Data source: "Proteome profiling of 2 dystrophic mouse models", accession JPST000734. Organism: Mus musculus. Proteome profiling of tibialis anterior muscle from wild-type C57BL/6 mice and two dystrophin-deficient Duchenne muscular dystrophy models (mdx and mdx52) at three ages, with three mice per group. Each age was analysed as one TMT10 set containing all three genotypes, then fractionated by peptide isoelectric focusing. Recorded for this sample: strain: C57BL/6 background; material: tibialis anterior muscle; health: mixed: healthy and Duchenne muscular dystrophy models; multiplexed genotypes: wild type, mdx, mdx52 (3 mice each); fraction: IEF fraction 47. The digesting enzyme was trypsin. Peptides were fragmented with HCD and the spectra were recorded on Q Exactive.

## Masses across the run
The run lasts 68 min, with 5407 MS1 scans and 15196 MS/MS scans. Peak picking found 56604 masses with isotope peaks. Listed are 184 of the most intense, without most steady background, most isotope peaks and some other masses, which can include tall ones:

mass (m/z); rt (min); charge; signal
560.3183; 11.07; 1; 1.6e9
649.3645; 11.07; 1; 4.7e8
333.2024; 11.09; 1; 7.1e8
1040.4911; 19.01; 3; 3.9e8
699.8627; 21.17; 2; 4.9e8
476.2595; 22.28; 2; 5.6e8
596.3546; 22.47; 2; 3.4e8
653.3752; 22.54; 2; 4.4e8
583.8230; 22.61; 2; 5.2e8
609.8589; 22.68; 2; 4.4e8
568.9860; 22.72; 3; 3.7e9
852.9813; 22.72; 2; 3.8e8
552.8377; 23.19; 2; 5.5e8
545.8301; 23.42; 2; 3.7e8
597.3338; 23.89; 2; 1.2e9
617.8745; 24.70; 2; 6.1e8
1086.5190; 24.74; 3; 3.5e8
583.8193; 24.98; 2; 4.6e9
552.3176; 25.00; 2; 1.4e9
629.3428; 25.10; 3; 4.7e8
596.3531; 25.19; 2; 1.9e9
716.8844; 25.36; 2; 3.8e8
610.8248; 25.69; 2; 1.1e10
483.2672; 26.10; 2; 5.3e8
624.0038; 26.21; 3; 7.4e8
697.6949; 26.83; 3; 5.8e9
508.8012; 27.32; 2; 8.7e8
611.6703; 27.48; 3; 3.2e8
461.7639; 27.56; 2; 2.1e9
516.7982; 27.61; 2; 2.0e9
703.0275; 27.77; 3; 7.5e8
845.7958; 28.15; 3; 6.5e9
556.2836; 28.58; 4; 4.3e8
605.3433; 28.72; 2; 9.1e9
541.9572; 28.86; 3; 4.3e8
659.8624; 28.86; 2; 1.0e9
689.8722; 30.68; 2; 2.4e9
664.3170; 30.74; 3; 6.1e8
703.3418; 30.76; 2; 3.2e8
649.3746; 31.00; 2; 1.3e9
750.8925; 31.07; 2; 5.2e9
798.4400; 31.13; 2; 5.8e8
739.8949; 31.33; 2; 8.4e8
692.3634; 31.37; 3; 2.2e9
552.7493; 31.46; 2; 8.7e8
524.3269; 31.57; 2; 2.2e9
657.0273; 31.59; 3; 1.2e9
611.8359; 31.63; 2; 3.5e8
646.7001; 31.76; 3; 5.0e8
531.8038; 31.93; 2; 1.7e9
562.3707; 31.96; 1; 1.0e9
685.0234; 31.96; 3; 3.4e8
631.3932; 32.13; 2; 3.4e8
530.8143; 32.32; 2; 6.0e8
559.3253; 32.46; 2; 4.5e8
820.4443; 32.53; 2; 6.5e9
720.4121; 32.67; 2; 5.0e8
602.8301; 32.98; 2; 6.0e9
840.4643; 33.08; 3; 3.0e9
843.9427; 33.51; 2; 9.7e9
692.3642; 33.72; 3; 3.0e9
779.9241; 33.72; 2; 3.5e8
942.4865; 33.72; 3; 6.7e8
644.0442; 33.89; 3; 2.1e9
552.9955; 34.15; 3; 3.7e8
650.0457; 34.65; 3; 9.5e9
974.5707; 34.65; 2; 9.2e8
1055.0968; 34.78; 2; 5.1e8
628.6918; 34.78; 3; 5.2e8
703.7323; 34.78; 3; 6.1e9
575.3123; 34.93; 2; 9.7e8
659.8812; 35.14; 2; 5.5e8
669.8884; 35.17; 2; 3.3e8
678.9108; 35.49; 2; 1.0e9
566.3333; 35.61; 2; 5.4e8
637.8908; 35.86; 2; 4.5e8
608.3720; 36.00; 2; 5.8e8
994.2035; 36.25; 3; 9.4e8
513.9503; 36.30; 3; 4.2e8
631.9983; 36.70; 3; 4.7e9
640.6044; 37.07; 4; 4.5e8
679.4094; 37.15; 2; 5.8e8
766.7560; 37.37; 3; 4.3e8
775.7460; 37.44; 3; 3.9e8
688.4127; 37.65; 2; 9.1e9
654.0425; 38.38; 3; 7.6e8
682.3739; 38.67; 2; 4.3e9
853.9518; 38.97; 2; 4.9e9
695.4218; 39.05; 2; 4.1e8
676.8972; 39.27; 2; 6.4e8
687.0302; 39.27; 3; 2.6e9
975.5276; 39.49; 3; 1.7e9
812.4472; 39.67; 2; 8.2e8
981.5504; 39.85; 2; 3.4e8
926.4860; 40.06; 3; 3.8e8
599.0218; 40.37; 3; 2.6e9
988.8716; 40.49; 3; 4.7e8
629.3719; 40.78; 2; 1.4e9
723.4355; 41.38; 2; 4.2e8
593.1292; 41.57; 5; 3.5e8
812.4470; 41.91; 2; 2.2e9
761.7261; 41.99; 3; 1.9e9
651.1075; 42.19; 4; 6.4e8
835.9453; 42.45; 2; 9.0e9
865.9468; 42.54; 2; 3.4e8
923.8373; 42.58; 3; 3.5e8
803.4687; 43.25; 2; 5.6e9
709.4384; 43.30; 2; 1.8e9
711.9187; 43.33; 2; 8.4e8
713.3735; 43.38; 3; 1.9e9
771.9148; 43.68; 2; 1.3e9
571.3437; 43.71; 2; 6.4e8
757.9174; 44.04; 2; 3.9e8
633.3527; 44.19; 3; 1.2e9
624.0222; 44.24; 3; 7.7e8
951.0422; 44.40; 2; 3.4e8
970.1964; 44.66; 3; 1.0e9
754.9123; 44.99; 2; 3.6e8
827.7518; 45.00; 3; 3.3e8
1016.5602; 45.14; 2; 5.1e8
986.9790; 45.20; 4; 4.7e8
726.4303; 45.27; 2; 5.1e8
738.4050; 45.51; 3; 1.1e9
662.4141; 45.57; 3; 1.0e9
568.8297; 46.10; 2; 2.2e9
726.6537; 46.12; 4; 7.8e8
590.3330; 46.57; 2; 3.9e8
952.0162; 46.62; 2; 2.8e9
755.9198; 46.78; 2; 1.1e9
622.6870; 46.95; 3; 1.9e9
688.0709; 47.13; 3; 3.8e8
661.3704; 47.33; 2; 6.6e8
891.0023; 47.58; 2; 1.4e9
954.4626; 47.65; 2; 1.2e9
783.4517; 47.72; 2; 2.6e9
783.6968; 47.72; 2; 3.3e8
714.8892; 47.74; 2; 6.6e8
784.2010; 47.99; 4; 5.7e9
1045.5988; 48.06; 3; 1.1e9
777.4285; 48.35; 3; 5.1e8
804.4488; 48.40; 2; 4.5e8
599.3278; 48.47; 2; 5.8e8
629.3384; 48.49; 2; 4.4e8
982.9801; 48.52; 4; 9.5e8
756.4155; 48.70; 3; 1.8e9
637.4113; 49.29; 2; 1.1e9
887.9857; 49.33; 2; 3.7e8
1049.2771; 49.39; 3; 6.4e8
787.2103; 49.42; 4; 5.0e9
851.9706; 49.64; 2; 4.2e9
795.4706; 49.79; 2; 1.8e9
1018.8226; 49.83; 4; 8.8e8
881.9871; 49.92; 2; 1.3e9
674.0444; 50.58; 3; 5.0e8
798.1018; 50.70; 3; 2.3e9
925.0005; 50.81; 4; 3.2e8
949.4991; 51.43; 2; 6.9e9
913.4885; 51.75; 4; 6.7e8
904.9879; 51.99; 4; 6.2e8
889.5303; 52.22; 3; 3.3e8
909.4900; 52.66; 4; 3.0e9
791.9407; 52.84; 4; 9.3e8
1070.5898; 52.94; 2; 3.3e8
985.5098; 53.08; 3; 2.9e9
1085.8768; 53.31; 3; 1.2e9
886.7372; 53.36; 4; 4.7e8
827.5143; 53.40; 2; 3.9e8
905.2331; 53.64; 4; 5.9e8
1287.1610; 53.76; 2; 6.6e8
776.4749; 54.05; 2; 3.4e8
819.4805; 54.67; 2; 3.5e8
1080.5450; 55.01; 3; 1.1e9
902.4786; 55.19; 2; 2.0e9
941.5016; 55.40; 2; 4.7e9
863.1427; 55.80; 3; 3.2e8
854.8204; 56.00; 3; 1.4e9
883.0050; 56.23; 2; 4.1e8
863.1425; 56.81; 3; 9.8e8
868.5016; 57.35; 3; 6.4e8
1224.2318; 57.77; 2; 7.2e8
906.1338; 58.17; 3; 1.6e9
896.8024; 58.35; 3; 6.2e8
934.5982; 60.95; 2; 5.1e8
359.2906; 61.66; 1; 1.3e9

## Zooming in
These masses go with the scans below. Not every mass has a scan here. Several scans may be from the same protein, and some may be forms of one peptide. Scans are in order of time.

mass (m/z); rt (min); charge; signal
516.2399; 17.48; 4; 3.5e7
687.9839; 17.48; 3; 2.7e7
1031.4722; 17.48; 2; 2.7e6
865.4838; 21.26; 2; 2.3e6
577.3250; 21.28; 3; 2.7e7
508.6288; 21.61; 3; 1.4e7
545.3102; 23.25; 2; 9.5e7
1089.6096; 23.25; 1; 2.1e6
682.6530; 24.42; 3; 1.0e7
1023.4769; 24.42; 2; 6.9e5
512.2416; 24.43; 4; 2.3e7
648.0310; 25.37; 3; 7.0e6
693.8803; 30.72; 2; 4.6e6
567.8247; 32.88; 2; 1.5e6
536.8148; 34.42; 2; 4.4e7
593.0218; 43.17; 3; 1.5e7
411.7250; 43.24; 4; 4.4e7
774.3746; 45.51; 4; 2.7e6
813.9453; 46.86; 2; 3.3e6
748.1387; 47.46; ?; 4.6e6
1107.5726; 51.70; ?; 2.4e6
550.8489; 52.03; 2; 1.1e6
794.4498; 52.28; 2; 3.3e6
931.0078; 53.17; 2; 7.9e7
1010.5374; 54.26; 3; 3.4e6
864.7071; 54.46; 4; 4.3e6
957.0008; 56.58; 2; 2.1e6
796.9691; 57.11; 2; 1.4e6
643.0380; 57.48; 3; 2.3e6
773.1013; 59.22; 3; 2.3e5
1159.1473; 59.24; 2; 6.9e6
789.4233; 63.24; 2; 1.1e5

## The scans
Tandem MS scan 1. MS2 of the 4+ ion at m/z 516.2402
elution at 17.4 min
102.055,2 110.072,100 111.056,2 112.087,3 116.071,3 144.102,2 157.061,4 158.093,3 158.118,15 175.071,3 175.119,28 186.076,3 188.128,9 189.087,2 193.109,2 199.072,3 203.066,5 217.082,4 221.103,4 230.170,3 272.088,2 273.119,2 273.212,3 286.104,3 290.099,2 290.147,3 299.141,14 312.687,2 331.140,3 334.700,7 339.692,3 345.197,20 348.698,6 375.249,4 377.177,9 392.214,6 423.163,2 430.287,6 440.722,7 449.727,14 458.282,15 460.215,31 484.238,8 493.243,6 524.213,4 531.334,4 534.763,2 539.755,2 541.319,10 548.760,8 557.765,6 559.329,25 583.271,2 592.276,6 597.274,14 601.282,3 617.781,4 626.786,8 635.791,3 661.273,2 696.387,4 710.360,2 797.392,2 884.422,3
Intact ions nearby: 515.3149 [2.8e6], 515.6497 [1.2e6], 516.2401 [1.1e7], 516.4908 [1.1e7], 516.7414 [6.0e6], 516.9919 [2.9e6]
Best candidate: [TMT6plex]-DLTHSDSESSLHM[Oxidation]SDR
Chance of being right: 0.99
Source protein: Stromal interaction molecule 1 (Stim1, P70302)
Explained peaks: 175.119 (y1), 290.147 (y2), 377.177 (y3), 524.213 (y4), 661.273 (y5), 331.140 (y5 2+), 345.197 (b1), 458.282 (b2), 559.329 (b3), 696.387 (b4), 348.698 (b4 2+), 392.214 (b5 2+), 449.727 (b6 2+), 493.243 (b7 2+), 557.765 (b8 2+), 601.282 (b9 2+), 158.093 (y1-NH3), 273.119 (y2-NH3), 460.215 (y4-CH4SO), 597.274 (y5-CH4SO), 299.141 (y5-CH4SO 2+), 710.360 (y6-CH4SO), 797.392 (y7-CH4SO), 884.422 (y8-CH4SO), 541.319 (b3-H2O), 339.692 (b4-H2O 2+), 440.722 (b6-H2O 2+), 484.238 (b7-H2O 2+), 548.760 (b8-H2O 2+), 592.276 (b9-H2O 2+), 635.791 (b10-H2O 2+), 430.287 (a2), 531.334 (a3), 157.061 (int(SS-H2O)), 175.071 (int(SS)), 189.087 (int(SE-CO)), 199.072 (int(SE-H2O)), 203.066 (int(SD)), 217.082 (int(SE)), 272.088 (int(SDS-H2O)), 290.099 (int(SDS)), 102.055 (imm E), 110.072 (imm H), 112.087 (imm R-NH3), 230.170 (tag ion)

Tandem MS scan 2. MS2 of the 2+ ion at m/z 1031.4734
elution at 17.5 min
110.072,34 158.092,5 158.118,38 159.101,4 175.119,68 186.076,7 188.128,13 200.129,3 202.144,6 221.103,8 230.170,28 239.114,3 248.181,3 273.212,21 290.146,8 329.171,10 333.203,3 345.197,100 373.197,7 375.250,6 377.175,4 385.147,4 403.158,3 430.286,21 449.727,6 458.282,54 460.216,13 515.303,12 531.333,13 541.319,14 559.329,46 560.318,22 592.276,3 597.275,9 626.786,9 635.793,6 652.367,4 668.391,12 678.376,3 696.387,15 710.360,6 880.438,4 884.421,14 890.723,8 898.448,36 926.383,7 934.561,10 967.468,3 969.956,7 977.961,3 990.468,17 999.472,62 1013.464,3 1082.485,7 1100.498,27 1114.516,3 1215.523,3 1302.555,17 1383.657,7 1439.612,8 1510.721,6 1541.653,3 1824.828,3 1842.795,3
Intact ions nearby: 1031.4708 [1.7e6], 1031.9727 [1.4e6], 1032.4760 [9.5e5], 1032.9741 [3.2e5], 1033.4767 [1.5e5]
The same neutral mass as scan 1, at another charge and at about the same time. Shared peaks include that scan's b1, b2, b3, b4, y1, y2 and y3.
Best candidate: [TMT6plex]-DLTHSDSESSLHM[Oxidation]SDR
Chance of being right: 0.99
Source protein: Stromal interaction molecule 1 (Stim1, P70302)
Explained peaks: 175.119 (y1), 290.146 (y2), 377.175 (y3), 345.197 (b1), 458.282 (b2), 559.329 (b3), 696.387 (b4), 898.448 (b6), 1114.516 (b8), 158.092 (y1-NH3), 460.216 (y4-CH4SO), 597.275 (y5-CH4SO), 710.360 (y6-CH4SO), 884.421 (y8-CH4SO), 1013.464 (y9-CH4SO), 1100.498 (y10-CH4SO), 1215.523 (y11-CH4SO), 1302.555 (y12-CH4SO), 1439.612 (y13-CH4SO), 541.319 (b3-H2O), 678.376 (b4-H2O), 880.438 (b6-H2O), 967.468 (b7-H2O), 592.276 (b9-H2O 2+), 635.793 (b10-H2O 2+), 1383.657 (b11-H2O), 430.286 (a2), 531.333 (a3), 668.391 (a4), 999.472 (p-CH4SO 2+), 221.103 (int(TH-H2O)), 239.114 (int(TH)), 110.072 (imm H), 230.170 (tag ion)

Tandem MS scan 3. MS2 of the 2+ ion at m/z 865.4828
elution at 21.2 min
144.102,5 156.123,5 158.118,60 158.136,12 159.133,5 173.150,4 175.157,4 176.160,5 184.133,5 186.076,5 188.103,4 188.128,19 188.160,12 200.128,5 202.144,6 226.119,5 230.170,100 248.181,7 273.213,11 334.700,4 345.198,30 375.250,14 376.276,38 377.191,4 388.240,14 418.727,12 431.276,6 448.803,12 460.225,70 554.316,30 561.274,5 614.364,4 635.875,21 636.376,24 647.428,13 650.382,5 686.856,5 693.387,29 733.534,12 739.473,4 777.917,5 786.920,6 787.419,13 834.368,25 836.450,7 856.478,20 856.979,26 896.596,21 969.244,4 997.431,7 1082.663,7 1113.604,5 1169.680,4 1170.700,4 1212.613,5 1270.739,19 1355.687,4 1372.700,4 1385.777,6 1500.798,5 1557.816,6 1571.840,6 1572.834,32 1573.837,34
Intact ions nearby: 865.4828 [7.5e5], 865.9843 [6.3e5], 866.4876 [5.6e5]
Best candidate: [TMT6plex]-N[Deamidated]DTSGEYK[TMT6plex]K[TMT6plex]
Chance of being right: 0.99
Source protein: Annexin A6 (Anxa6, P14824)
Explained peaks: 376.276 (y1), 733.534 (y2), 896.596 (y3), 1082.663 (y5), 1270.739 (y7), 635.875 (y7 2+), 1385.777 (y8), 693.387 (y8 2+), 345.198 (b1), 460.225 (b2), 561.274 (b3), 834.368 (b6), 997.431 (b7), 856.478 (p-H2O 2+), 230.170 (tag ion), 636.376 (y7 2+ isotope), 856.979 (p-H2O 2+ isotope)

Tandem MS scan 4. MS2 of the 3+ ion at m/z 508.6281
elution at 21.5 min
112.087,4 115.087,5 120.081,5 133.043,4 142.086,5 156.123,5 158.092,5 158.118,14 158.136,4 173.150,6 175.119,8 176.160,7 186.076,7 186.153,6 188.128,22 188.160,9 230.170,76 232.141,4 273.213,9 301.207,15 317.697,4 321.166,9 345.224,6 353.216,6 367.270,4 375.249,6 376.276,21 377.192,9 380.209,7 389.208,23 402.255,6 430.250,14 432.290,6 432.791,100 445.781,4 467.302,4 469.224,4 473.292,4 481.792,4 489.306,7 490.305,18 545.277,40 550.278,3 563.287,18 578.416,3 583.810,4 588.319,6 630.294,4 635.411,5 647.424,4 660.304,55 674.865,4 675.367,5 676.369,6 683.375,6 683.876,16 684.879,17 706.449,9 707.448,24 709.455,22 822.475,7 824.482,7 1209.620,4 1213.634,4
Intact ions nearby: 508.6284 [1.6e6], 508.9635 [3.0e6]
Best candidate: [TMT6plex]-AEDDMK[TMT6plex]K[TMT6plex]
Chance of being right: 0.99
Source protein: Troponin T, fast skeletal muscle (Tnnt3, Q9QZ47)
Explained peaks: 376.276 (y1), 367.270 (y2 2+), 432.791 (y3 2+), 490.305 (y4 2+), 301.207 (b1), 430.250 (b2), 545.277 (b3), 660.304 (b4), 481.792 (y4-NH3 2+), 273.213 (a1), 402.255 (a2), 230.170 (tag ion)

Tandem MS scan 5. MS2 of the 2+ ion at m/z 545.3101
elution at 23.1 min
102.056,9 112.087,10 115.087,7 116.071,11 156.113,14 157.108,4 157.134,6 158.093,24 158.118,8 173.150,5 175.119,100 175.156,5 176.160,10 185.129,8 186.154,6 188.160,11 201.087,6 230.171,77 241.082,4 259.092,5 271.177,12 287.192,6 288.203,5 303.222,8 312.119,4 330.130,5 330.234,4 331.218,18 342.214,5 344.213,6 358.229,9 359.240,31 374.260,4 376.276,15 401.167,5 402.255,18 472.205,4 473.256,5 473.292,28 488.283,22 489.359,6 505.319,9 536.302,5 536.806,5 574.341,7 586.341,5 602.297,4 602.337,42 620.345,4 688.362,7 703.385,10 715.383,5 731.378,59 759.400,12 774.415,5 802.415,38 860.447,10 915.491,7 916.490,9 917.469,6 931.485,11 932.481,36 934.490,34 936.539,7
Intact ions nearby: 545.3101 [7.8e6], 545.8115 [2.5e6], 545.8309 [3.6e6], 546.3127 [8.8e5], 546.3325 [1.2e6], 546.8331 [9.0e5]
Best candidate: [TMT6plex]-TAAEEALR
Chance of being right: 0.99
Source protein: Laminin subunit gamma-1 (Lamc1, P02468)
Explained peaks: 175.119 (y1), 288.203 (y2), 359.240 (y3), 488.283 (y4), 688.362 (y6), 759.400 (y7), 331.218 (b1), 402.255 (b2), 473.292 (b3), 602.337 (b4), 731.378 (b5), 802.415 (b6), 915.491 (b7), 157.108 (y1-H2O), 158.093 (y1-NH3), 271.177 (y2-NH3), 342.214 (y3-NH3), 303.222 (a1), 374.260 (a2), 574.341 (a4), 703.385 (a5), 774.415 (a6), 536.302 (p-H2O 2+), 157.134 (int(AL-CO)), 185.129 (int(AL)), 201.087 (int(AE)), 241.082 (int(EE-H2O)), 259.092 (int(EE)), 312.119 (int(AEE-H2O)), 330.130 (int(AEE)), 401.167 (int(AAEE)), 102.056 (imm E), 112.087 (imm R-NH3), 230.171 (tag ion), 536.806 (p-H2O 2+ isotope)

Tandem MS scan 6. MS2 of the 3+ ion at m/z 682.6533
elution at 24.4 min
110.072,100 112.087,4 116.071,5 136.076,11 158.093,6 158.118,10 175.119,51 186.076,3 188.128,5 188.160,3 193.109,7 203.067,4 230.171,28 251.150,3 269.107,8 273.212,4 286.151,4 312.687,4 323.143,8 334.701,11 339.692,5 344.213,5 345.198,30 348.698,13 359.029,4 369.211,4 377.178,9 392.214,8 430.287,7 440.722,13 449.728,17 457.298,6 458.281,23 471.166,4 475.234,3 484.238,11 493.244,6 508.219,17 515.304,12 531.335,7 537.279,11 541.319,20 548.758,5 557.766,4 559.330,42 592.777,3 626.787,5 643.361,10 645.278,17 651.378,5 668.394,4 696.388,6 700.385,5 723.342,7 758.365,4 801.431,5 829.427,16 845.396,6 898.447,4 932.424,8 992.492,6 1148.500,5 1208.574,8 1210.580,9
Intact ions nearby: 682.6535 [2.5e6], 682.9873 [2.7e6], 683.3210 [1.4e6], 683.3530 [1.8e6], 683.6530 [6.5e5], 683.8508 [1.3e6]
Relative to scan 1, this peptide measures about 15.99 Da lighter. The peaks in common include that scan's b4, b4 2+, b5 2+, b6 2+, b7 2+, b8 2+, y1 and y3. Shifted by that mass, divided by the ion's charge: scan 1's y4 to 508.219, y5 to 645.278, y5 2+ to 323.143.
Best candidate: [TMT6plex]-DLTHSDSESSLHMSDR
Chance of being right: 0.99
Source protein: Stromal interaction molecule 1 (Stim1, P70302)
Explained peaks: 175.119 (y1), 377.178 (y3), 508.219 (y4), 645.278 (y5), 323.143 (y5 2+), 758.365 (y6), 845.396 (y7), 932.424 (y8), 1148.500 (y10), 345.198 (b1), 458.281 (b2), 559.330 (b3), 696.388 (b4), 348.698 (b4 2+), 392.214 (b5 2+), 898.447 (b6), 449.728 (b6 2+), 493.244 (b7 2+), 557.766 (b8 2+), 158.093 (y1-NH3), 541.319 (b3-H2O), 339.692 (b4-H2O 2+), 440.722 (b6-H2O 2+), 484.238 (b7-H2O 2+), 548.758 (b8-H2O 2+), 430.287 (a2), 531.335 (a3), 668.394 (a4), 203.067 (int(SD)), 251.150 (int(LH)), 269.107 (int(HM)), 471.166 (int(HMSD)), 110.072 (imm H), 112.087 (imm R-NH3), 230.171 (tag ion)

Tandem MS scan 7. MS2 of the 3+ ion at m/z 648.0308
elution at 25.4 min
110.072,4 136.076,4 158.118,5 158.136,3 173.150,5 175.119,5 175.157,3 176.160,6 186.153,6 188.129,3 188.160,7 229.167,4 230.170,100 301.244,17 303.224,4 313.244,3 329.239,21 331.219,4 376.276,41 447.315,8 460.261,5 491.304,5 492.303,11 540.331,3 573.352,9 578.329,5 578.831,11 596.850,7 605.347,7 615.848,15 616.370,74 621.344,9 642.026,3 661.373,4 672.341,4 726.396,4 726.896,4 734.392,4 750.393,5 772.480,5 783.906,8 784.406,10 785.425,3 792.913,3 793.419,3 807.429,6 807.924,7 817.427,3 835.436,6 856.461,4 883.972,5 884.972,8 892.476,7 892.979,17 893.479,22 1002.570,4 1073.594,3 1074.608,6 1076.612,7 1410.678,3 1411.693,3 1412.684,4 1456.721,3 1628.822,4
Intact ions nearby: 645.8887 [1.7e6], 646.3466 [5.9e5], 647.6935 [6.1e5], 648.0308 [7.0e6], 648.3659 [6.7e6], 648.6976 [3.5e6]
Best candidate: [TMT6plex]-VYEEK[TMT6plex]TENDK[TMT6plex]
Chance of being right: 0.99
Source protein: Mitochondrial transcription rescue factor 1 (Mtres1, Q9CQF4)
Explained peaks: 376.276 (y1), 491.304 (y2), 605.347 (y3), 734.392 (y4), 835.436 (y5), 596.850 (y6 2+), 661.373 (y7 2+), 807.429 (y9 2+), 329.239 (b1), 492.303 (b2), 621.344 (b3), 750.393 (b4), 726.396 (b8 2+), 783.906 (b9 2+), 817.427 (y5-H2O), 301.244 (a1), 642.026 (p-H2O 3+), 136.076 (imm Y), 230.170 (tag ion), 726.896 (b8 2+ isotope), 784.406 (b9 2+ isotope), 807.924 (y9 2+ isotope)

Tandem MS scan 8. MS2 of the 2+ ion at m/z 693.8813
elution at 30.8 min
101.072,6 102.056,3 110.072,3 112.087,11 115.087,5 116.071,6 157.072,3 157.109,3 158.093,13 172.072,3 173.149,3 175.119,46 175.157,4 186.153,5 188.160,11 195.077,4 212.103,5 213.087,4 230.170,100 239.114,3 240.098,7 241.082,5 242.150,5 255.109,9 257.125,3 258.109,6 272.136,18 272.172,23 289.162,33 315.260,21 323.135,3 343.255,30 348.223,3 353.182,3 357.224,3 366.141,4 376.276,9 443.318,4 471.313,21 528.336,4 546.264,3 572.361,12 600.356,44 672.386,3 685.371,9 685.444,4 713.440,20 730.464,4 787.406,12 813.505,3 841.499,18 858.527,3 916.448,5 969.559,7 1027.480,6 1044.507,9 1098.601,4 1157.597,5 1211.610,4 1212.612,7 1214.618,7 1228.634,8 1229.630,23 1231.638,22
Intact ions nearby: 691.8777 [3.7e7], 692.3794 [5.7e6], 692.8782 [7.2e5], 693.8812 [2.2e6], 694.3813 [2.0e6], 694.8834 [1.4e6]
Best candidate: [TMT6plex]-LQELQQENR
Chance of being right: 0.99
Source protein: A-kinase anchor protein 9 (Akap9, Q70FJ1)
Explained peaks: 175.119 (y1), 289.162 (y2), 546.264 (y4), 787.406 (y6), 916.448 (y7), 1044.507 (y8), 343.255 (b1), 471.313 (b2), 600.356 (b3), 713.440 (b4), 841.499 (b5), 969.559 (b6), 1098.601 (b7), 157.109 (y1-H2O), 158.093 (y1-NH3), 272.136 (y2-NH3), 1027.480 (y8-NH3), 315.260 (a1), 443.318 (a2), 572.361 (a3), 685.444 (a4), 813.505 (a5), 685.371 (p-NH3 2+), 240.098 (int(QE-H2O)), 242.150 (int(LQ)), 257.125 (int(QQ)), 258.109 (int(QE)), 101.072 (imm Q), 102.056 (imm E), 112.087 (imm R-NH3), 230.170 (tag ion)

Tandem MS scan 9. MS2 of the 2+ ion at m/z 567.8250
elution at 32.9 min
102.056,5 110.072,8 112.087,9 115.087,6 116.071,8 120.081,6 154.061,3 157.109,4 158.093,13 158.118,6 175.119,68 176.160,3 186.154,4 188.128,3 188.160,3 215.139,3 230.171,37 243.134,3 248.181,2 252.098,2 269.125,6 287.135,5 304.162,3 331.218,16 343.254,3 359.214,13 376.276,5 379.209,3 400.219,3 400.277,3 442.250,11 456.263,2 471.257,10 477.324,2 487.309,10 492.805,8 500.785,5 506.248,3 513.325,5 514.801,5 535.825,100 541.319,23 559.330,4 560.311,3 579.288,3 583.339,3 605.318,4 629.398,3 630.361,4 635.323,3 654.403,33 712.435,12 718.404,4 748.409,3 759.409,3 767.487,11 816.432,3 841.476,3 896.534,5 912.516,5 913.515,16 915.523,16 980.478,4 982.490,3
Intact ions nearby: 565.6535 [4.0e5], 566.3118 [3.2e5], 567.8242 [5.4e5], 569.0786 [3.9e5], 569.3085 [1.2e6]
Best candidate: [TMT6plex]-EM[Oxidation]VLLER
Chance of being right: 0.99
Source protein: Extracellular tyrosine-protein kinase PKDCC (Pkdcc, Q5RJI4)
Explained peaks: 175.119 (y1), 304.162 (y2), 629.398 (y5), 359.214 (b1), 506.248 (b2), 605.318 (b3), 718.404 (b4), 157.109 (y1-H2O), 158.093 (y1-NH3), 287.135 (y2-NH3), 400.219 (y3-NH3), 712.435 (y6-CH4SO), 759.409 (y6-NH3), 442.250 (b2-CH4SO), 541.319 (b3-CH4SO), 654.403 (b4-CH4SO), 767.487 (b5-CH4SO), 896.534 (b6-CH4SO), 331.218 (a1), 535.825 (p-CH4SO 2+), 102.056 (imm E), 112.087 (imm R-NH3), 230.171 (tag ion)

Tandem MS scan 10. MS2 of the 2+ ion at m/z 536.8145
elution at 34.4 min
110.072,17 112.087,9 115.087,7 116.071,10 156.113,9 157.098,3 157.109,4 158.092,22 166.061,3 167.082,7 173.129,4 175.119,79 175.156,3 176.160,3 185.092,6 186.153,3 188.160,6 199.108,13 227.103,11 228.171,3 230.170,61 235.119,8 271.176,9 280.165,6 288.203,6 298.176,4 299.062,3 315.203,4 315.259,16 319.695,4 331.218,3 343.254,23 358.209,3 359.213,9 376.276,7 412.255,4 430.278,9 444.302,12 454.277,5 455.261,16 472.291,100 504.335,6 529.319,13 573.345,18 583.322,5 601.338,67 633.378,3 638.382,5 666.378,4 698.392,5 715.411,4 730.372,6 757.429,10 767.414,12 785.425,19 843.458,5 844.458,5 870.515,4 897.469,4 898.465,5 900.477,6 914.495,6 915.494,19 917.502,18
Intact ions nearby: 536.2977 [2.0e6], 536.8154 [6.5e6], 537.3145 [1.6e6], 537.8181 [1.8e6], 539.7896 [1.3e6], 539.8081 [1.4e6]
Best candidate: [TMT6plex]-LEEPSLR
Chance of being right: 0.99
Source protein: Dynamin-1-like protein (Dnm1l, Q8K1M6)
Explained peaks: 175.119 (y1), 288.203 (y2), 730.372 (y6), 343.254 (b1), 601.338 (b3), 698.392 (b4), 785.425 (b5), 157.109 (y1-H2O), 158.092 (y1-NH3), 271.176 (y2-NH3), 358.209 (y3-NH3), 454.277 (y4-H2O), 455.261 (y4-NH3), 767.414 (b5-H2O), 315.259 (a1), 444.302 (a2), 573.345 (a3), 757.429 (a5), 157.098 (int(PS-CO)), 167.082 (int(PS-H2O)), 185.092 (int(PS)), 199.108 (int(EP-CO)), 227.103 (int(EP)), 280.165 (int(PSL-H2O)), 298.176 (int(PSL)), 112.087 (imm R-NH3), 230.170 (tag ion)

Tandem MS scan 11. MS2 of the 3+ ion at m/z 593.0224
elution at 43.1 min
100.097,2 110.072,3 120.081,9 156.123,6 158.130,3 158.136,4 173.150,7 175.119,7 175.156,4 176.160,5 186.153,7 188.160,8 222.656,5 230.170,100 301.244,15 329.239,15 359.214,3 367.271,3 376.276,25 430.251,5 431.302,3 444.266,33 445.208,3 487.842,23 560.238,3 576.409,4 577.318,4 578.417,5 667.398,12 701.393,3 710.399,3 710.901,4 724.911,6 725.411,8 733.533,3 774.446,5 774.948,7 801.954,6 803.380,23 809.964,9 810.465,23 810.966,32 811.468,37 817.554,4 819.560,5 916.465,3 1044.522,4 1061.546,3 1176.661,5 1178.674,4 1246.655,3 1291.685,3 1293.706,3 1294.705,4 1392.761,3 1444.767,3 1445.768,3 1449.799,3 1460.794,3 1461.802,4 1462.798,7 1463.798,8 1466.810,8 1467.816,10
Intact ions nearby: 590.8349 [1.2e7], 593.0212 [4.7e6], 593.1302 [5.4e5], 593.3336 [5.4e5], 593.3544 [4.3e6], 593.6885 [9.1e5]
Best candidate: [TMT6plex]-VDFD[Dehydrated]DIQK[TMT6plex]K[TMT6plex]
Chance of being right: 0.45
Other contenders: [TMT6plex]-VDFDD[Dehydrated]IQK[TMT6plex]K[TMT6plex] - 0.45
Source protein: Troponin T, fast skeletal muscle (Tnnt3, Q9QZ47)
Explained peaks for the first candidate: 376.276 (y1), 733.533 (y2), 367.271 (y2 2+), 431.302 (y3 2+), 487.842 (y4 2+), 667.398 (y7 2+), 724.911 (y8 2+), 329.239 (b1), 444.266 (b2), 803.380 (b5), 916.465 (b6), 1044.522 (b7), 701.393 (b8 2+), 301.244 (a1), 120.081 (imm F), 230.170 (tag ion), 725.411 (y8 2+ isotope)

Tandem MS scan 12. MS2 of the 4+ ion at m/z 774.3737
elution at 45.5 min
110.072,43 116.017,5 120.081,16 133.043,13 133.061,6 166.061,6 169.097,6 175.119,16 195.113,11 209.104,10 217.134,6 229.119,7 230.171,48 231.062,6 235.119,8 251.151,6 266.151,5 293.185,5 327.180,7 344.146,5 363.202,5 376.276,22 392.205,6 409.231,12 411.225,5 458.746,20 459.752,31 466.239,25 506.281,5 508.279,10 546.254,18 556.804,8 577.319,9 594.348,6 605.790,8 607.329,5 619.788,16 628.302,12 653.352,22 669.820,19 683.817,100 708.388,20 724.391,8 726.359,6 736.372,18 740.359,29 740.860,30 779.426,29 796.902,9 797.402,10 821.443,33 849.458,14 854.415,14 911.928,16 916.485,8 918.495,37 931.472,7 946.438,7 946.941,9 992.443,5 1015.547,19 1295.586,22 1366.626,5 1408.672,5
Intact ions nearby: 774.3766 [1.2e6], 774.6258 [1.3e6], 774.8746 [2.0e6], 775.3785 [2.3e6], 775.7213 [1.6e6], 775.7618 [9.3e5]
Best candidate: [TMT6plex]-TAREEDC[Carbamidomethyl]FQILDDC[Carbamidomethyl]PPPPAPFPHR
Chance of being right: 0.99
Source protein: Myosin light chain kinase 2, skeletal/cardiac muscle (Mylk2, Q8VCR8)
Explained peaks: 175.119 (y1), 409.231 (y3), 653.352 (y5), 327.180 (y5 2+), 724.391 (y6), 821.443 (y7), 411.225 (y7 2+), 918.495 (y8), 459.752 (y8 2+), 1015.547 (y9), 508.279 (y9 2+), 556.804 (y10 2+), 931.472 (b6), 466.239 (b6 2+), 546.254 (b7 2+), 619.788 (b8 2+), 1366.626 (b9), 683.817 (b9 2+), 740.359 (b10 2+), 796.902 (b11 2+), 854.415 (b12 2+), 911.928 (b13 2+), 392.205 (y3-NH3), 628.302 (y11-NH3 2+), 169.097 (int(PA)), 195.113 (int(PP)), 229.119 (int(LD)), 231.062 (int(DD)), 235.119 (int(PH)), 266.151 (int(PPA)), 344.146 (int(LDD)), 363.202 (int(PPPA)), 607.329 (int(PPPAPF)), 110.072 (imm H), 120.081 (imm F), 133.043 (imm C(cam)), 230.171 (tag ion), 740.860 (b10 2+ isotope), 797.402 (b11 2+ isotope)

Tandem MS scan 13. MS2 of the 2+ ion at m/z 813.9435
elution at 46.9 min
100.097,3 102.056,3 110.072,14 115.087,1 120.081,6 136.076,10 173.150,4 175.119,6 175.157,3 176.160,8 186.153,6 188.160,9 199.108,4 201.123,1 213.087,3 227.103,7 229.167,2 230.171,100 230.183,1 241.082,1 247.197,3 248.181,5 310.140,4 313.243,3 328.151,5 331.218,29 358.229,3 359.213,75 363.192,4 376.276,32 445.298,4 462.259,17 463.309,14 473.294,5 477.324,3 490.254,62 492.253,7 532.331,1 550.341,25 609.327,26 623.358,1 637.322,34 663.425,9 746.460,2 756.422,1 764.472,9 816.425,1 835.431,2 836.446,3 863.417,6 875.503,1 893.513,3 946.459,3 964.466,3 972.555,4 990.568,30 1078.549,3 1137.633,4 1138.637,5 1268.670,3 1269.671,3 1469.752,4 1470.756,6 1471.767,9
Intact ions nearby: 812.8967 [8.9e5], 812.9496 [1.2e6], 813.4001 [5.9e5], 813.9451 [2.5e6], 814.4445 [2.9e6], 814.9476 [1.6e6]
Best candidate: [TMT6plex]-EMFPETLSSK[TMT6plex]
Chance of being right: 0.99
Source protein: ATP-binding cassette sub-family C member 9 (Abcc9, P70170)
Explained peaks: 376.276 (y1), 463.309 (y2), 550.341 (y3), 663.425 (y4), 764.472 (y5), 893.513 (y6), 990.568 (y7), 1137.633 (y8), 1268.670 (y9), 359.213 (b1), 490.254 (b2), 637.322 (b3), 863.417 (b5), 964.466 (b6), 445.298 (y2-H2O), 532.331 (y3-H2O), 746.460 (y5-H2O), 875.503 (y6-H2O), 972.555 (y7-H2O), 946.459 (b6-H2O), 331.218 (a1), 462.259 (a2), 609.327 (a3), 199.108 (int(PE-CO)), 201.123 (int(LS)), 227.103 (int(PE)), 310.140 (int(PET-H2O)), 328.151 (int(PET)), 102.056 (imm E), 120.081 (imm F), 230.171 (tag ion), 1138.637 (y8 isotope), 1269.671 (y9 isotope)

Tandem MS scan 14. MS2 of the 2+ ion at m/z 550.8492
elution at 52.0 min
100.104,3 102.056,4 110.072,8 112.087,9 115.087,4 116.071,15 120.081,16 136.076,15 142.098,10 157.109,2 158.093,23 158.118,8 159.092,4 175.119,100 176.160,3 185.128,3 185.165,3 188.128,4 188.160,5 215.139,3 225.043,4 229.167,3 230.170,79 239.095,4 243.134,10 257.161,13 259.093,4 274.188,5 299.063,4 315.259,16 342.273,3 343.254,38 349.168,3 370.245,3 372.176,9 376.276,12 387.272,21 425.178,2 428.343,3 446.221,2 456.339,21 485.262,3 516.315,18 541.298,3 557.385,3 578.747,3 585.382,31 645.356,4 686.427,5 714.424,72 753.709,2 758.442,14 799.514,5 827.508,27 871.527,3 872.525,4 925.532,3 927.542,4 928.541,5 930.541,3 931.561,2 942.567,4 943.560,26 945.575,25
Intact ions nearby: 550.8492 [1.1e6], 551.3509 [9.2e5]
Best candidate: [TMT6plex]-LLEELVR
Chance of being right: 0.99
Source protein: Mitogen-activated protein kinase kinase kinase 5 (Map3k5, O35099)
Explained peaks: 175.119 (y1), 274.188 (y2), 387.272 (y3), 516.315 (y4), 645.356 (y5), 758.442 (y6), 343.254 (b1), 456.339 (b2), 585.382 (b3), 714.424 (b4), 827.508 (b5), 157.109 (y1-H2O), 158.093 (y1-NH3), 257.161 (y2-NH3), 370.245 (y3-NH3), 315.259 (a1), 428.343 (a2), 557.385 (a3), 686.427 (a4), 799.514 (a5), 215.139 (int(LE-CO)), 243.134 (int(LE)), 259.093 (int(EE)), 372.176 (int(LEE)), 485.262 (int(LEEL)), 102.056 (imm E), 112.087 (imm R-NH3), 230.170 (tag ion)

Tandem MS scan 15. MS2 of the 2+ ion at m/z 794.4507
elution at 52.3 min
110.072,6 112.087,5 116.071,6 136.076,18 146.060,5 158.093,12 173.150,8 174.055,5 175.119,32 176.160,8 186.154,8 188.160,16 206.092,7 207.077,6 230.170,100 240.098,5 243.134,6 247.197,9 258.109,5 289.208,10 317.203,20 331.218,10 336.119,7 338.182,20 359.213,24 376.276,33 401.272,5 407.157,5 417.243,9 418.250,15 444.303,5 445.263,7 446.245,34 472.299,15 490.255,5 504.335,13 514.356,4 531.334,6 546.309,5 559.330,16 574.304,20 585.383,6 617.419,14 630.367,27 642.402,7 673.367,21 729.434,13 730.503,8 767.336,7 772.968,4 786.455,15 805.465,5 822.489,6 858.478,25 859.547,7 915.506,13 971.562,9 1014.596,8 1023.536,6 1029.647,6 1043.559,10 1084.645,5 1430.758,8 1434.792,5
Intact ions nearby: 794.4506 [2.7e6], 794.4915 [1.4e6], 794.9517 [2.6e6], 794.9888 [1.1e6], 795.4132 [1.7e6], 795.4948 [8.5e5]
Best candidate: [TMT6plex]-SQEVLEQLIGSR
Chance of being right: 0.99
Source protein: Protein AMN1 homolog (Amn1, B8JKV0)
Explained peaks: 175.119 (y1), 1014.596 (y9), 317.203 (b1), 445.263 (b2), 574.304 (b3), 673.367 (b4), 786.455 (b5), 915.506 (b6), 1043.559 (b7), 158.093 (y1-NH3), 289.208 (a1), 546.309 (a3), 112.087 (imm R-NH3), 230.170 (tag ion)

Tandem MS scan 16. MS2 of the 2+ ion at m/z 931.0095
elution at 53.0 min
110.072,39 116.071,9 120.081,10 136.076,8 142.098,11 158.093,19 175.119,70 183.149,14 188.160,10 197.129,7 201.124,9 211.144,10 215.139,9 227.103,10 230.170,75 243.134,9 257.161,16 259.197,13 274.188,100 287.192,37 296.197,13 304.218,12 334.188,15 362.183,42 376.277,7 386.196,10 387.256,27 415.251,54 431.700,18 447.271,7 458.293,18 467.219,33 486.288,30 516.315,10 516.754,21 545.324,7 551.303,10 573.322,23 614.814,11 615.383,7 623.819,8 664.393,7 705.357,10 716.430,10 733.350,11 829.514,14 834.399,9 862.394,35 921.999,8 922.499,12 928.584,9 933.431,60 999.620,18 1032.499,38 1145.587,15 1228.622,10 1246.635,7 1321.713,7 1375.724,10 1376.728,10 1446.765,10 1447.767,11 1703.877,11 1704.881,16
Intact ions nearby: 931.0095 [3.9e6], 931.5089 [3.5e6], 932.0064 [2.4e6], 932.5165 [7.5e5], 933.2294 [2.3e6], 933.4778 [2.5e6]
Best candidate: [TMT6plex]-GQASC[Carbamidomethyl]EAVLTVLEVR
Chance of being right: 0.99
Source protein: Striated muscle-specific serine/threonine-protein kinase (Speg, Q62407)
Explained peaks: 175.119 (y1), 274.188 (y2), 516.315 (y4), 615.383 (y5), 716.430 (y6), 829.514 (y7), 928.584 (y8), 999.620 (y9), 1375.724 (y12), 1446.765 (y13), 287.192 (b1), 415.251 (b2), 486.288 (b3), 573.322 (b4), 733.350 (b5), 862.394 (b6), 933.431 (b7), 1032.499 (b8), 1145.587 (b9), 1246.635 (b10), 158.093 (y1-NH3), 257.161 (y2-NH3), 1228.622 (b10-H2O), 259.197 (a1), 387.256 (a2), 458.293 (a3), 545.324 (a4), 705.357 (a5), 834.399 (a6), 921.999 (p-H2O 2+), 922.499 (p-NH3 2+), 197.129 (int(LT-H2O)), 201.124 (int(TV)), 215.139 (int(LT)), 243.134 (int(LE)), 230.170 (tag ion), 1376.728 (y12 isotope), 1447.767 (y13 isotope)

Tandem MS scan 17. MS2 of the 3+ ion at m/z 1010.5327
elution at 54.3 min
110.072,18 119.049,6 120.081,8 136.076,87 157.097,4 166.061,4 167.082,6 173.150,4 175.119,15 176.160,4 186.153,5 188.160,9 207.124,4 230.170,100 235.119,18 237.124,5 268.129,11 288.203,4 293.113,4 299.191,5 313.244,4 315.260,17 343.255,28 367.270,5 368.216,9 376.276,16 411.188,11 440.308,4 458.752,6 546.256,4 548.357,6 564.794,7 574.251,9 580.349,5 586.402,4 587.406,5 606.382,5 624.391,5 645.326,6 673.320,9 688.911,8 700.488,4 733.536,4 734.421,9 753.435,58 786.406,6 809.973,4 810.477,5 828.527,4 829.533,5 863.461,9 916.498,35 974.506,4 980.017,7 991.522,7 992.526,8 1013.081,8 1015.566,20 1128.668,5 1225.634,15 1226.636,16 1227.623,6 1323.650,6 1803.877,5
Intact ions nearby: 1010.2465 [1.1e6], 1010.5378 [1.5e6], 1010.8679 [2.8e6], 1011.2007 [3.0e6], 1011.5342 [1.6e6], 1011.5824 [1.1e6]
Best candidate: [TMT6plex]-LPPSEYVIVPSTYEPHQEGEFILR
Chance of being right: 0.99
Source protein: Calpain-3 (Capn3, Q64691)
Explained peaks: 175.119 (y1), 288.203 (y2), 548.357 (y4), 734.421 (y6), 863.461 (y7), 991.522 (y8), 564.794 (y9 2+), 1225.634 (y10), 343.255 (b1), 440.308 (b2), 624.391 (b4), 753.435 (b5), 916.498 (b6), 1015.566 (b7), 606.382 (b4-H2O), 315.260 (a1), 207.124 (int(PH-CO)), 235.119 (int(PH)), 293.113 (int(EY)), 411.188 (int(PPSE)), 574.251 (int(PPSEY)), 673.320 (int(PPSEYV)), 110.072 (imm H), 120.081 (imm F), 136.076 (imm Y), 230.170 (tag ion), 992.526 (y8 isotope), 1226.636 (y10 isotope)

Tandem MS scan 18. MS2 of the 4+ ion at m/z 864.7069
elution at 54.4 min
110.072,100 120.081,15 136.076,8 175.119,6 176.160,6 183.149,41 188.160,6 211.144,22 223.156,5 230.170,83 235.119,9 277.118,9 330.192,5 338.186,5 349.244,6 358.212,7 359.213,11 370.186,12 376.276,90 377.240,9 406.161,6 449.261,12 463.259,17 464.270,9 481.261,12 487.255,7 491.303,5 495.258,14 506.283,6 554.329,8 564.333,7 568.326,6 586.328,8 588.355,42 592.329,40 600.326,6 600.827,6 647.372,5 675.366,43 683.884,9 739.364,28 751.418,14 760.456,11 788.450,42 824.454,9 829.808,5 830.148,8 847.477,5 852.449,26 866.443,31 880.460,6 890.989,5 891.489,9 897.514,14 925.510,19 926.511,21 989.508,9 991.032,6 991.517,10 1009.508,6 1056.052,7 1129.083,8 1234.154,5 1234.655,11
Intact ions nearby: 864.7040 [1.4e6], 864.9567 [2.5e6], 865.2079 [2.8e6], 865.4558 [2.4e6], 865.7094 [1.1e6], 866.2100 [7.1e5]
Best candidate: [TMT6plex]-FSQM[Oxidation]LHPIFEEASDVIK[TMT6plex]EEYPDK[TMT6plex]
Chance of being right: 0.99
Source protein: Endoplasmic reticulum resident protein 44 (Erp44, Q9D1Q6)
Explained peaks: 376.276 (y1), 491.303 (y2), 588.355 (y3), 751.418 (y4), 880.460 (y5), 1009.508 (y6), 683.884 (y7 2+), 847.477 (y10 2+), 890.989 (y11 2+), 926.511 (y12 2+), 991.032 (y13 2+), 1129.083 (y15 2+), 1234.154 (y17 2+), 377.240 (b1), 464.270 (b2), 592.329 (b3), 739.364 (b4), 852.449 (b5), 989.508 (b6), 495.258 (b6 2+), 600.326 (b8 2+), 675.366 (y7-NH3 2+), 788.450 (b5-CH4SO), 925.510 (b6-CH4SO), 349.244 (a1), 564.333 (a3), 824.454 (a5), 183.149 (int(PI-CO)), 211.144 (int(PI)), 235.119 (int(HP)), 277.118 (int(FE)), 358.212 (int(PIF)), 406.161 (int(FEE)), 487.255 (int(PIFE)), 110.072 (imm H), 120.081 (imm F), 136.076 (imm Y), 230.170 (tag ion), 600.827 (b8 2+ isotope), 891.489 (y11 2+ isotope), 1234.655 (y17 2+ isotope)

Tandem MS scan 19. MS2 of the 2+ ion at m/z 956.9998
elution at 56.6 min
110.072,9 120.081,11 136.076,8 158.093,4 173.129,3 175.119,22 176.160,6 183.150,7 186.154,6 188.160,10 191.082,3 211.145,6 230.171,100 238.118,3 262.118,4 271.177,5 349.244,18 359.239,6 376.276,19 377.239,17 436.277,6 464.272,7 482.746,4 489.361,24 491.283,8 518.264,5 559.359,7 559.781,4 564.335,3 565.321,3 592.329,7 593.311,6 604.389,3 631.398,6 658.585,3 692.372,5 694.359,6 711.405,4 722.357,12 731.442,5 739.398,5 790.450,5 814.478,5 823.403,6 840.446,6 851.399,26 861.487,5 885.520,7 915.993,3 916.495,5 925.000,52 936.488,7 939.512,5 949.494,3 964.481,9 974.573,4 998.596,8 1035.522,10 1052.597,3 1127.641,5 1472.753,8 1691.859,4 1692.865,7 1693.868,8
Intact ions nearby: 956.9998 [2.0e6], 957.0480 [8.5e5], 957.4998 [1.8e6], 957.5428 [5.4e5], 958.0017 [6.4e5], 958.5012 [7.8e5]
Best candidate: [TMT6plex]-YSP[Oxidation]EEIAM[Oxidation]ATVTALR
Chance of being right: 0.70
Source protein: Fructose-bisphosphate aldolase C (Aldoc, P05063), if the peptide is right
Explained peaks: 175.119 (y1), 359.239 (y3), 559.359 (y5), 731.442 (y7), 593.311 (b3), 722.357 (b4), 851.399 (b5), 964.481 (b6), 1035.522 (b7), 158.093 (y1-NH3), 271.177 (y2-NH3), 814.478 (y8-CH4SO), 885.520 (y9-CH4SO), 998.596 (y10-CH4SO), 1127.641 (y11-CH4SO), 565.321 (a3), 694.359 (a4), 823.403 (a5), 936.488 (a6), 925.000 (p-CH4SO 2+), 136.076 (imm Y), 230.171 (tag ion)

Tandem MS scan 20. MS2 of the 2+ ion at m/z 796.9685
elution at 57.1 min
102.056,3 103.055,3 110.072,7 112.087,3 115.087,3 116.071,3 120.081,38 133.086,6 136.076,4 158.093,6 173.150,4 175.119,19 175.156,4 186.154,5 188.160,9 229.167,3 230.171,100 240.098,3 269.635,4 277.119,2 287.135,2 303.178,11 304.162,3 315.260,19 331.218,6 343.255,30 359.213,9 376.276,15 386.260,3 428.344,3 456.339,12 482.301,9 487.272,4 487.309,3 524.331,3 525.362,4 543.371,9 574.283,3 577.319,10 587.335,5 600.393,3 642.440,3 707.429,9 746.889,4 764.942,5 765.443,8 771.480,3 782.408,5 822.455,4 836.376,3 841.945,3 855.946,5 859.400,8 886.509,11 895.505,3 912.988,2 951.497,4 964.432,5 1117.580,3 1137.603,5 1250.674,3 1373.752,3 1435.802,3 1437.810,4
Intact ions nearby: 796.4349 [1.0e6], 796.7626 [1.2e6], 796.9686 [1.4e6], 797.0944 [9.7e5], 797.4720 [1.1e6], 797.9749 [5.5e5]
Best candidate: [TMT6plex]-LISVEDLW[Dioxidation]K[TMT6plex]
Chance of being right: 0.90
Source protein: Stromal interaction molecule 1 (Stim1, P70302)
Explained peaks: 376.276 (y1), 707.429 (y3), 822.455 (y4), 951.497 (y5), 1137.603 (y7), 1250.674 (y8), 343.255 (b1), 456.339 (b2), 543.371 (b3), 642.440 (b4), 771.480 (b5), 886.509 (b6), 577.319 (y2-NH3), 525.362 (b3-H2O), 315.260 (a1), 428.344 (a2), 102.056 (imm E), 230.171 (tag ion)

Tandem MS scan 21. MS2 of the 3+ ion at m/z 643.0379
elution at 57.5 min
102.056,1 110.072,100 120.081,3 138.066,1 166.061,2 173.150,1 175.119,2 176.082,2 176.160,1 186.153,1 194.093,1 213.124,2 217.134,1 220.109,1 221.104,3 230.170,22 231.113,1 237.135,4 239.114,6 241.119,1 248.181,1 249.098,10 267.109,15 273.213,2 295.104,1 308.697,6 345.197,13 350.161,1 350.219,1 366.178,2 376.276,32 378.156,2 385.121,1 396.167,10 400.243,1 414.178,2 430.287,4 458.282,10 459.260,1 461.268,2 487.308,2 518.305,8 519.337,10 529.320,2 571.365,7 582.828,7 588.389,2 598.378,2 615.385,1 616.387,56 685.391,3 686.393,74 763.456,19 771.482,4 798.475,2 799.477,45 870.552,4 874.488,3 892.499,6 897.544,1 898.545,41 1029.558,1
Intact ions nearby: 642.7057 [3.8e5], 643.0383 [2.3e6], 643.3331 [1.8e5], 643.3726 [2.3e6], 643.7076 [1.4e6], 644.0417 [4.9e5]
Best candidate: [TMT6plex]-DILDLVHEFPE[Methyl]K[TMT6plex]
Chance of being right: 0.90
Source protein: Oxidoreductase NAD-binding domain-containing protein 1 (Oxnad1, Q8VE38)
Explained peaks: 376.276 (y1), 519.337 (y2), 616.387 (y3), 308.697 (y3 2+), 763.456 (y4), 892.499 (y5), 1029.558 (y6), 345.197 (b1), 458.282 (b2), 571.365 (b3), 686.393 (b4), 799.477 (b5), 898.545 (b6), 518.305 (b7 2+), 582.828 (b8 2+), 598.378 (y3-H2O), 874.488 (y5-H2O), 430.287 (a2), 771.482 (a5), 870.552 (a6), 213.124 (int(PE[Methyl]-CO)), 237.135 (int(VH)), 239.114 (int(HE-CO)), 241.119 (int(PE[Methyl])), 249.098 (int(HE-H2O)), 267.109 (int(HE)), 350.219 (int(LVH)), 366.178 (int(VHE)), 396.167 (int(HEF-H2O)), 414.178 (int(HEF)), 102.056 (imm E), 110.072 (imm H), 120.081 (imm F), 230.170 (tag ion)

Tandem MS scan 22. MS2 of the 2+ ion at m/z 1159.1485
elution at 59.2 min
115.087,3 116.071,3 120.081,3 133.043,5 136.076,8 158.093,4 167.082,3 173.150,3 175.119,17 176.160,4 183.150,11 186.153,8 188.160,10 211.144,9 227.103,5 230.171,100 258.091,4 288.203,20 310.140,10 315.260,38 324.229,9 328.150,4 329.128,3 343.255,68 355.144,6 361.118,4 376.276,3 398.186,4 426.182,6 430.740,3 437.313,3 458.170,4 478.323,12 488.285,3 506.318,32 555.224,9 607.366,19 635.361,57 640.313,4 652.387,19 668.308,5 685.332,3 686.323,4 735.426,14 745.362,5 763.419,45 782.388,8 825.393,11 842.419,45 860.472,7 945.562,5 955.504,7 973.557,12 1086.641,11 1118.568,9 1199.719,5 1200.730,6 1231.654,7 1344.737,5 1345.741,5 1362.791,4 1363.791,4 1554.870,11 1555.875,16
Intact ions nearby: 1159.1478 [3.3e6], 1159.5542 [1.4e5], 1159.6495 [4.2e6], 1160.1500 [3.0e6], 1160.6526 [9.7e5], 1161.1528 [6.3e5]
Best candidate: [TMT6plex]-LYEQPILIYIPPC[Carbamidomethyl]AELR
Chance of being right: 0.99
Source protein: Acetyl-CoA carboxylase 2 (Acacb, E9Q4Z2)
Explained peaks: 175.119 (y1), 288.203 (y2), 488.285 (y4), 745.362 (y6), 842.419 (y7), 955.504 (y8), 1118.568 (y9), 1231.654 (y10), 1344.737 (y11), 1554.870 (y13), 343.255 (b1), 506.318 (b2), 635.361 (b3), 763.419 (b4), 860.472 (b5), 973.557 (b6), 1086.641 (b7), 1199.719 (b8), 1362.791 (b9), 158.093 (y1-NH3), 825.393 (y7-NH3), 315.260 (a1), 478.323 (a2), 607.366 (a3), 735.426 (a4), 945.562 (a6), 183.150 (int(PI-CO)), 211.144 (int(PI)), 258.091 (int(PC[Carbamidomethyl])), 324.229 (int(PIL)), 329.128 (int(PC[Carbamidomethyl]A)), 355.144 (int(PPC[Carbamidomethyl])), 361.118 (int(C[Carbamidomethyl]AE)), 426.182 (int(PPC[Carbamidomethyl]A)), 437.313 (int(PILI)), 458.170 (int(PC[Carbamidomethyl]AE)), 555.224 (int(PPC[Carbamidomethyl]AE)), 668.308 (int(PPC[Carbamidomethyl]AEL)), 133.043 (imm C(cam)), 136.076 (imm Y), 230.171 (tag ion), 1200.730 (b8 isotope), 1345.741 (y11 isotope), 1363.791 (b9 isotope), 1555.875 (y13 isotope)

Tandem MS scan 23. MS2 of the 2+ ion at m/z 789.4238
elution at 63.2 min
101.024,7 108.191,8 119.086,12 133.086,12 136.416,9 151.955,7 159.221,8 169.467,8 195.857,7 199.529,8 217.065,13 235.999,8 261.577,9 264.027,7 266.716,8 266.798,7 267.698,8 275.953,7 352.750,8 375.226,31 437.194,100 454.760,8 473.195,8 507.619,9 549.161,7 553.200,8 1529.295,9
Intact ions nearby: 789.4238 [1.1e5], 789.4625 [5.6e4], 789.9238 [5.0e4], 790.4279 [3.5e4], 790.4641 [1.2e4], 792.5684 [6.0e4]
Best candidate: unassigned

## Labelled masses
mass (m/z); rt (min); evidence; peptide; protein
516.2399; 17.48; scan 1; [TMT6plex]-DLTHSDSESSLHM[Oxidation]SDR; Stim1
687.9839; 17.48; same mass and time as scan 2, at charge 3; [TMT6plex]-DLTHSDSESSLHM[Oxidation]SDR; Stim1
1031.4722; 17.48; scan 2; [TMT6plex]-DLTHSDSESSLHM[Oxidation]SDR; Stim1
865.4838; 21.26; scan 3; [TMT6plex]-N[Deamidated]DTSGEYK[TMT6plex]K[TMT6plex]; Anxa6
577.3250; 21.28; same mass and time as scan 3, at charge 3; [TMT6plex]-N[Deamidated]DTSGEYK[TMT6plex]K[TMT6plex]; Anxa6
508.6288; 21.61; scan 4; [TMT6plex]-AEDDMK[TMT6plex]K[TMT6plex]; Tnnt3
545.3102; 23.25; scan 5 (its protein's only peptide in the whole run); [TMT6plex]-TAAEEALR; Lamc1 (rests on one peptide)
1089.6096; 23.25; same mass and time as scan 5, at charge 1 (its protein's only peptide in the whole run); [TMT6plex]-TAAEEALR; Lamc1 (rests on one peptide)
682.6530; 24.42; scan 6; [TMT6plex]-DLTHSDSESSLHMSDR; Stim1
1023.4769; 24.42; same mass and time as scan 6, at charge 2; [TMT6plex]-DLTHSDSESSLHMSDR; Stim1
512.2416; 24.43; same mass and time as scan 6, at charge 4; [TMT6plex]-DLTHSDSESSLHMSDR; Stim1
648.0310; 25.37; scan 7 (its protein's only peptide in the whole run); [TMT6plex]-VYEEK[TMT6plex]TENDK[TMT6plex]; Mtres1 (rests on one peptide)
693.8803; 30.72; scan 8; [TMT6plex]-LQELQQENR; Akap9
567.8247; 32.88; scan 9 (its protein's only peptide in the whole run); [TMT6plex]-EM[Oxidation]VLLER; Pkdcc (rests on one peptide)
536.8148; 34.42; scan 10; [TMT6plex]-LEEPSLR; Dnm1l
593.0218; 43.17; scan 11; [TMT6plex]-VDFD[Dehydrated]DIQK[TMT6plex]K[TMT6plex] (site uncertain); Tnnt3
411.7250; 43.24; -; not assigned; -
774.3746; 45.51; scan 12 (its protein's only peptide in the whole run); [TMT6plex]-TAREEDC[Carbamidomethyl]FQILDDC[Carbamidomethyl]PPPPAPFPHR; Mylk2 (rests on one peptide)
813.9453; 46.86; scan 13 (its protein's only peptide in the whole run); [TMT6plex]-EMFPETLSSK[TMT6plex]; Abcc9 (rests on one peptide)
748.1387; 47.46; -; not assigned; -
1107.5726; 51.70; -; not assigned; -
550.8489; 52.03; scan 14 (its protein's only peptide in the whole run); [TMT6plex]-LLEELVR; Map3k5 (rests on one peptide)
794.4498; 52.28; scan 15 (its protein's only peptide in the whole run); [TMT6plex]-SQEVLEQLIGSR; Amn1 (rests on one peptide)
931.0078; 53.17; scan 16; [TMT6plex]-GQASC[Carbamidomethyl]EAVLTVLEVR; Speg
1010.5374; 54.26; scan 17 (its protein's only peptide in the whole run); [TMT6plex]-LPPSEYVIVPSTYEPHQEGEFILR; Capn3 (rests on one peptide)
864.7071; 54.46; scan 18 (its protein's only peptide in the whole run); [TMT6plex]-FSQM[Oxidation]LHPIFEEASDVIK[TMT6plex]EEYPDK[TMT6plex]; Erp44 (rests on one peptide)
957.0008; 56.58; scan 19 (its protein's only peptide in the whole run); [TMT6plex]-YSP[Oxidation]EEIAM[Oxidation]ATVTALR (uncertain); Aldoc, if the peptide is right (rests on one peptide)
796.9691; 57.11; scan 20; [TMT6plex]-LISVEDLW[Dioxidation]K[TMT6plex]; Stim1
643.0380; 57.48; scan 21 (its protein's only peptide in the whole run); [TMT6plex]-DILDLVHEFPE[Methyl]K[TMT6plex]; Oxnad1 (rests on one peptide)
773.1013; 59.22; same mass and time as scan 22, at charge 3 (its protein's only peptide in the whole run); [TMT6plex]-LYEQPILIYIPPC[Carbamidomethyl]AELR; Acacb (rests on one peptide)
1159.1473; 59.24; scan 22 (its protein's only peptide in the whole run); [TMT6plex]-LYEQPILIYIPPC[Carbamidomethyl]AELR; Acacb (rests on one peptide)
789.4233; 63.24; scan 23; not assigned; -

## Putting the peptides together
- Scans 1, 2, 6 and 20: 2 peptides of Stromal interaction molecule 1 (Stim1, P70302). These scans cover residues 114-122 and 515-530 of its 685 residues.
- Scans 4 and 11: 2 peptides of Troponin T, fast skeletal muscle (Tnnt3, Q9QZ47). These scans cover residues 68-76 and 151-157 of its 272 residues.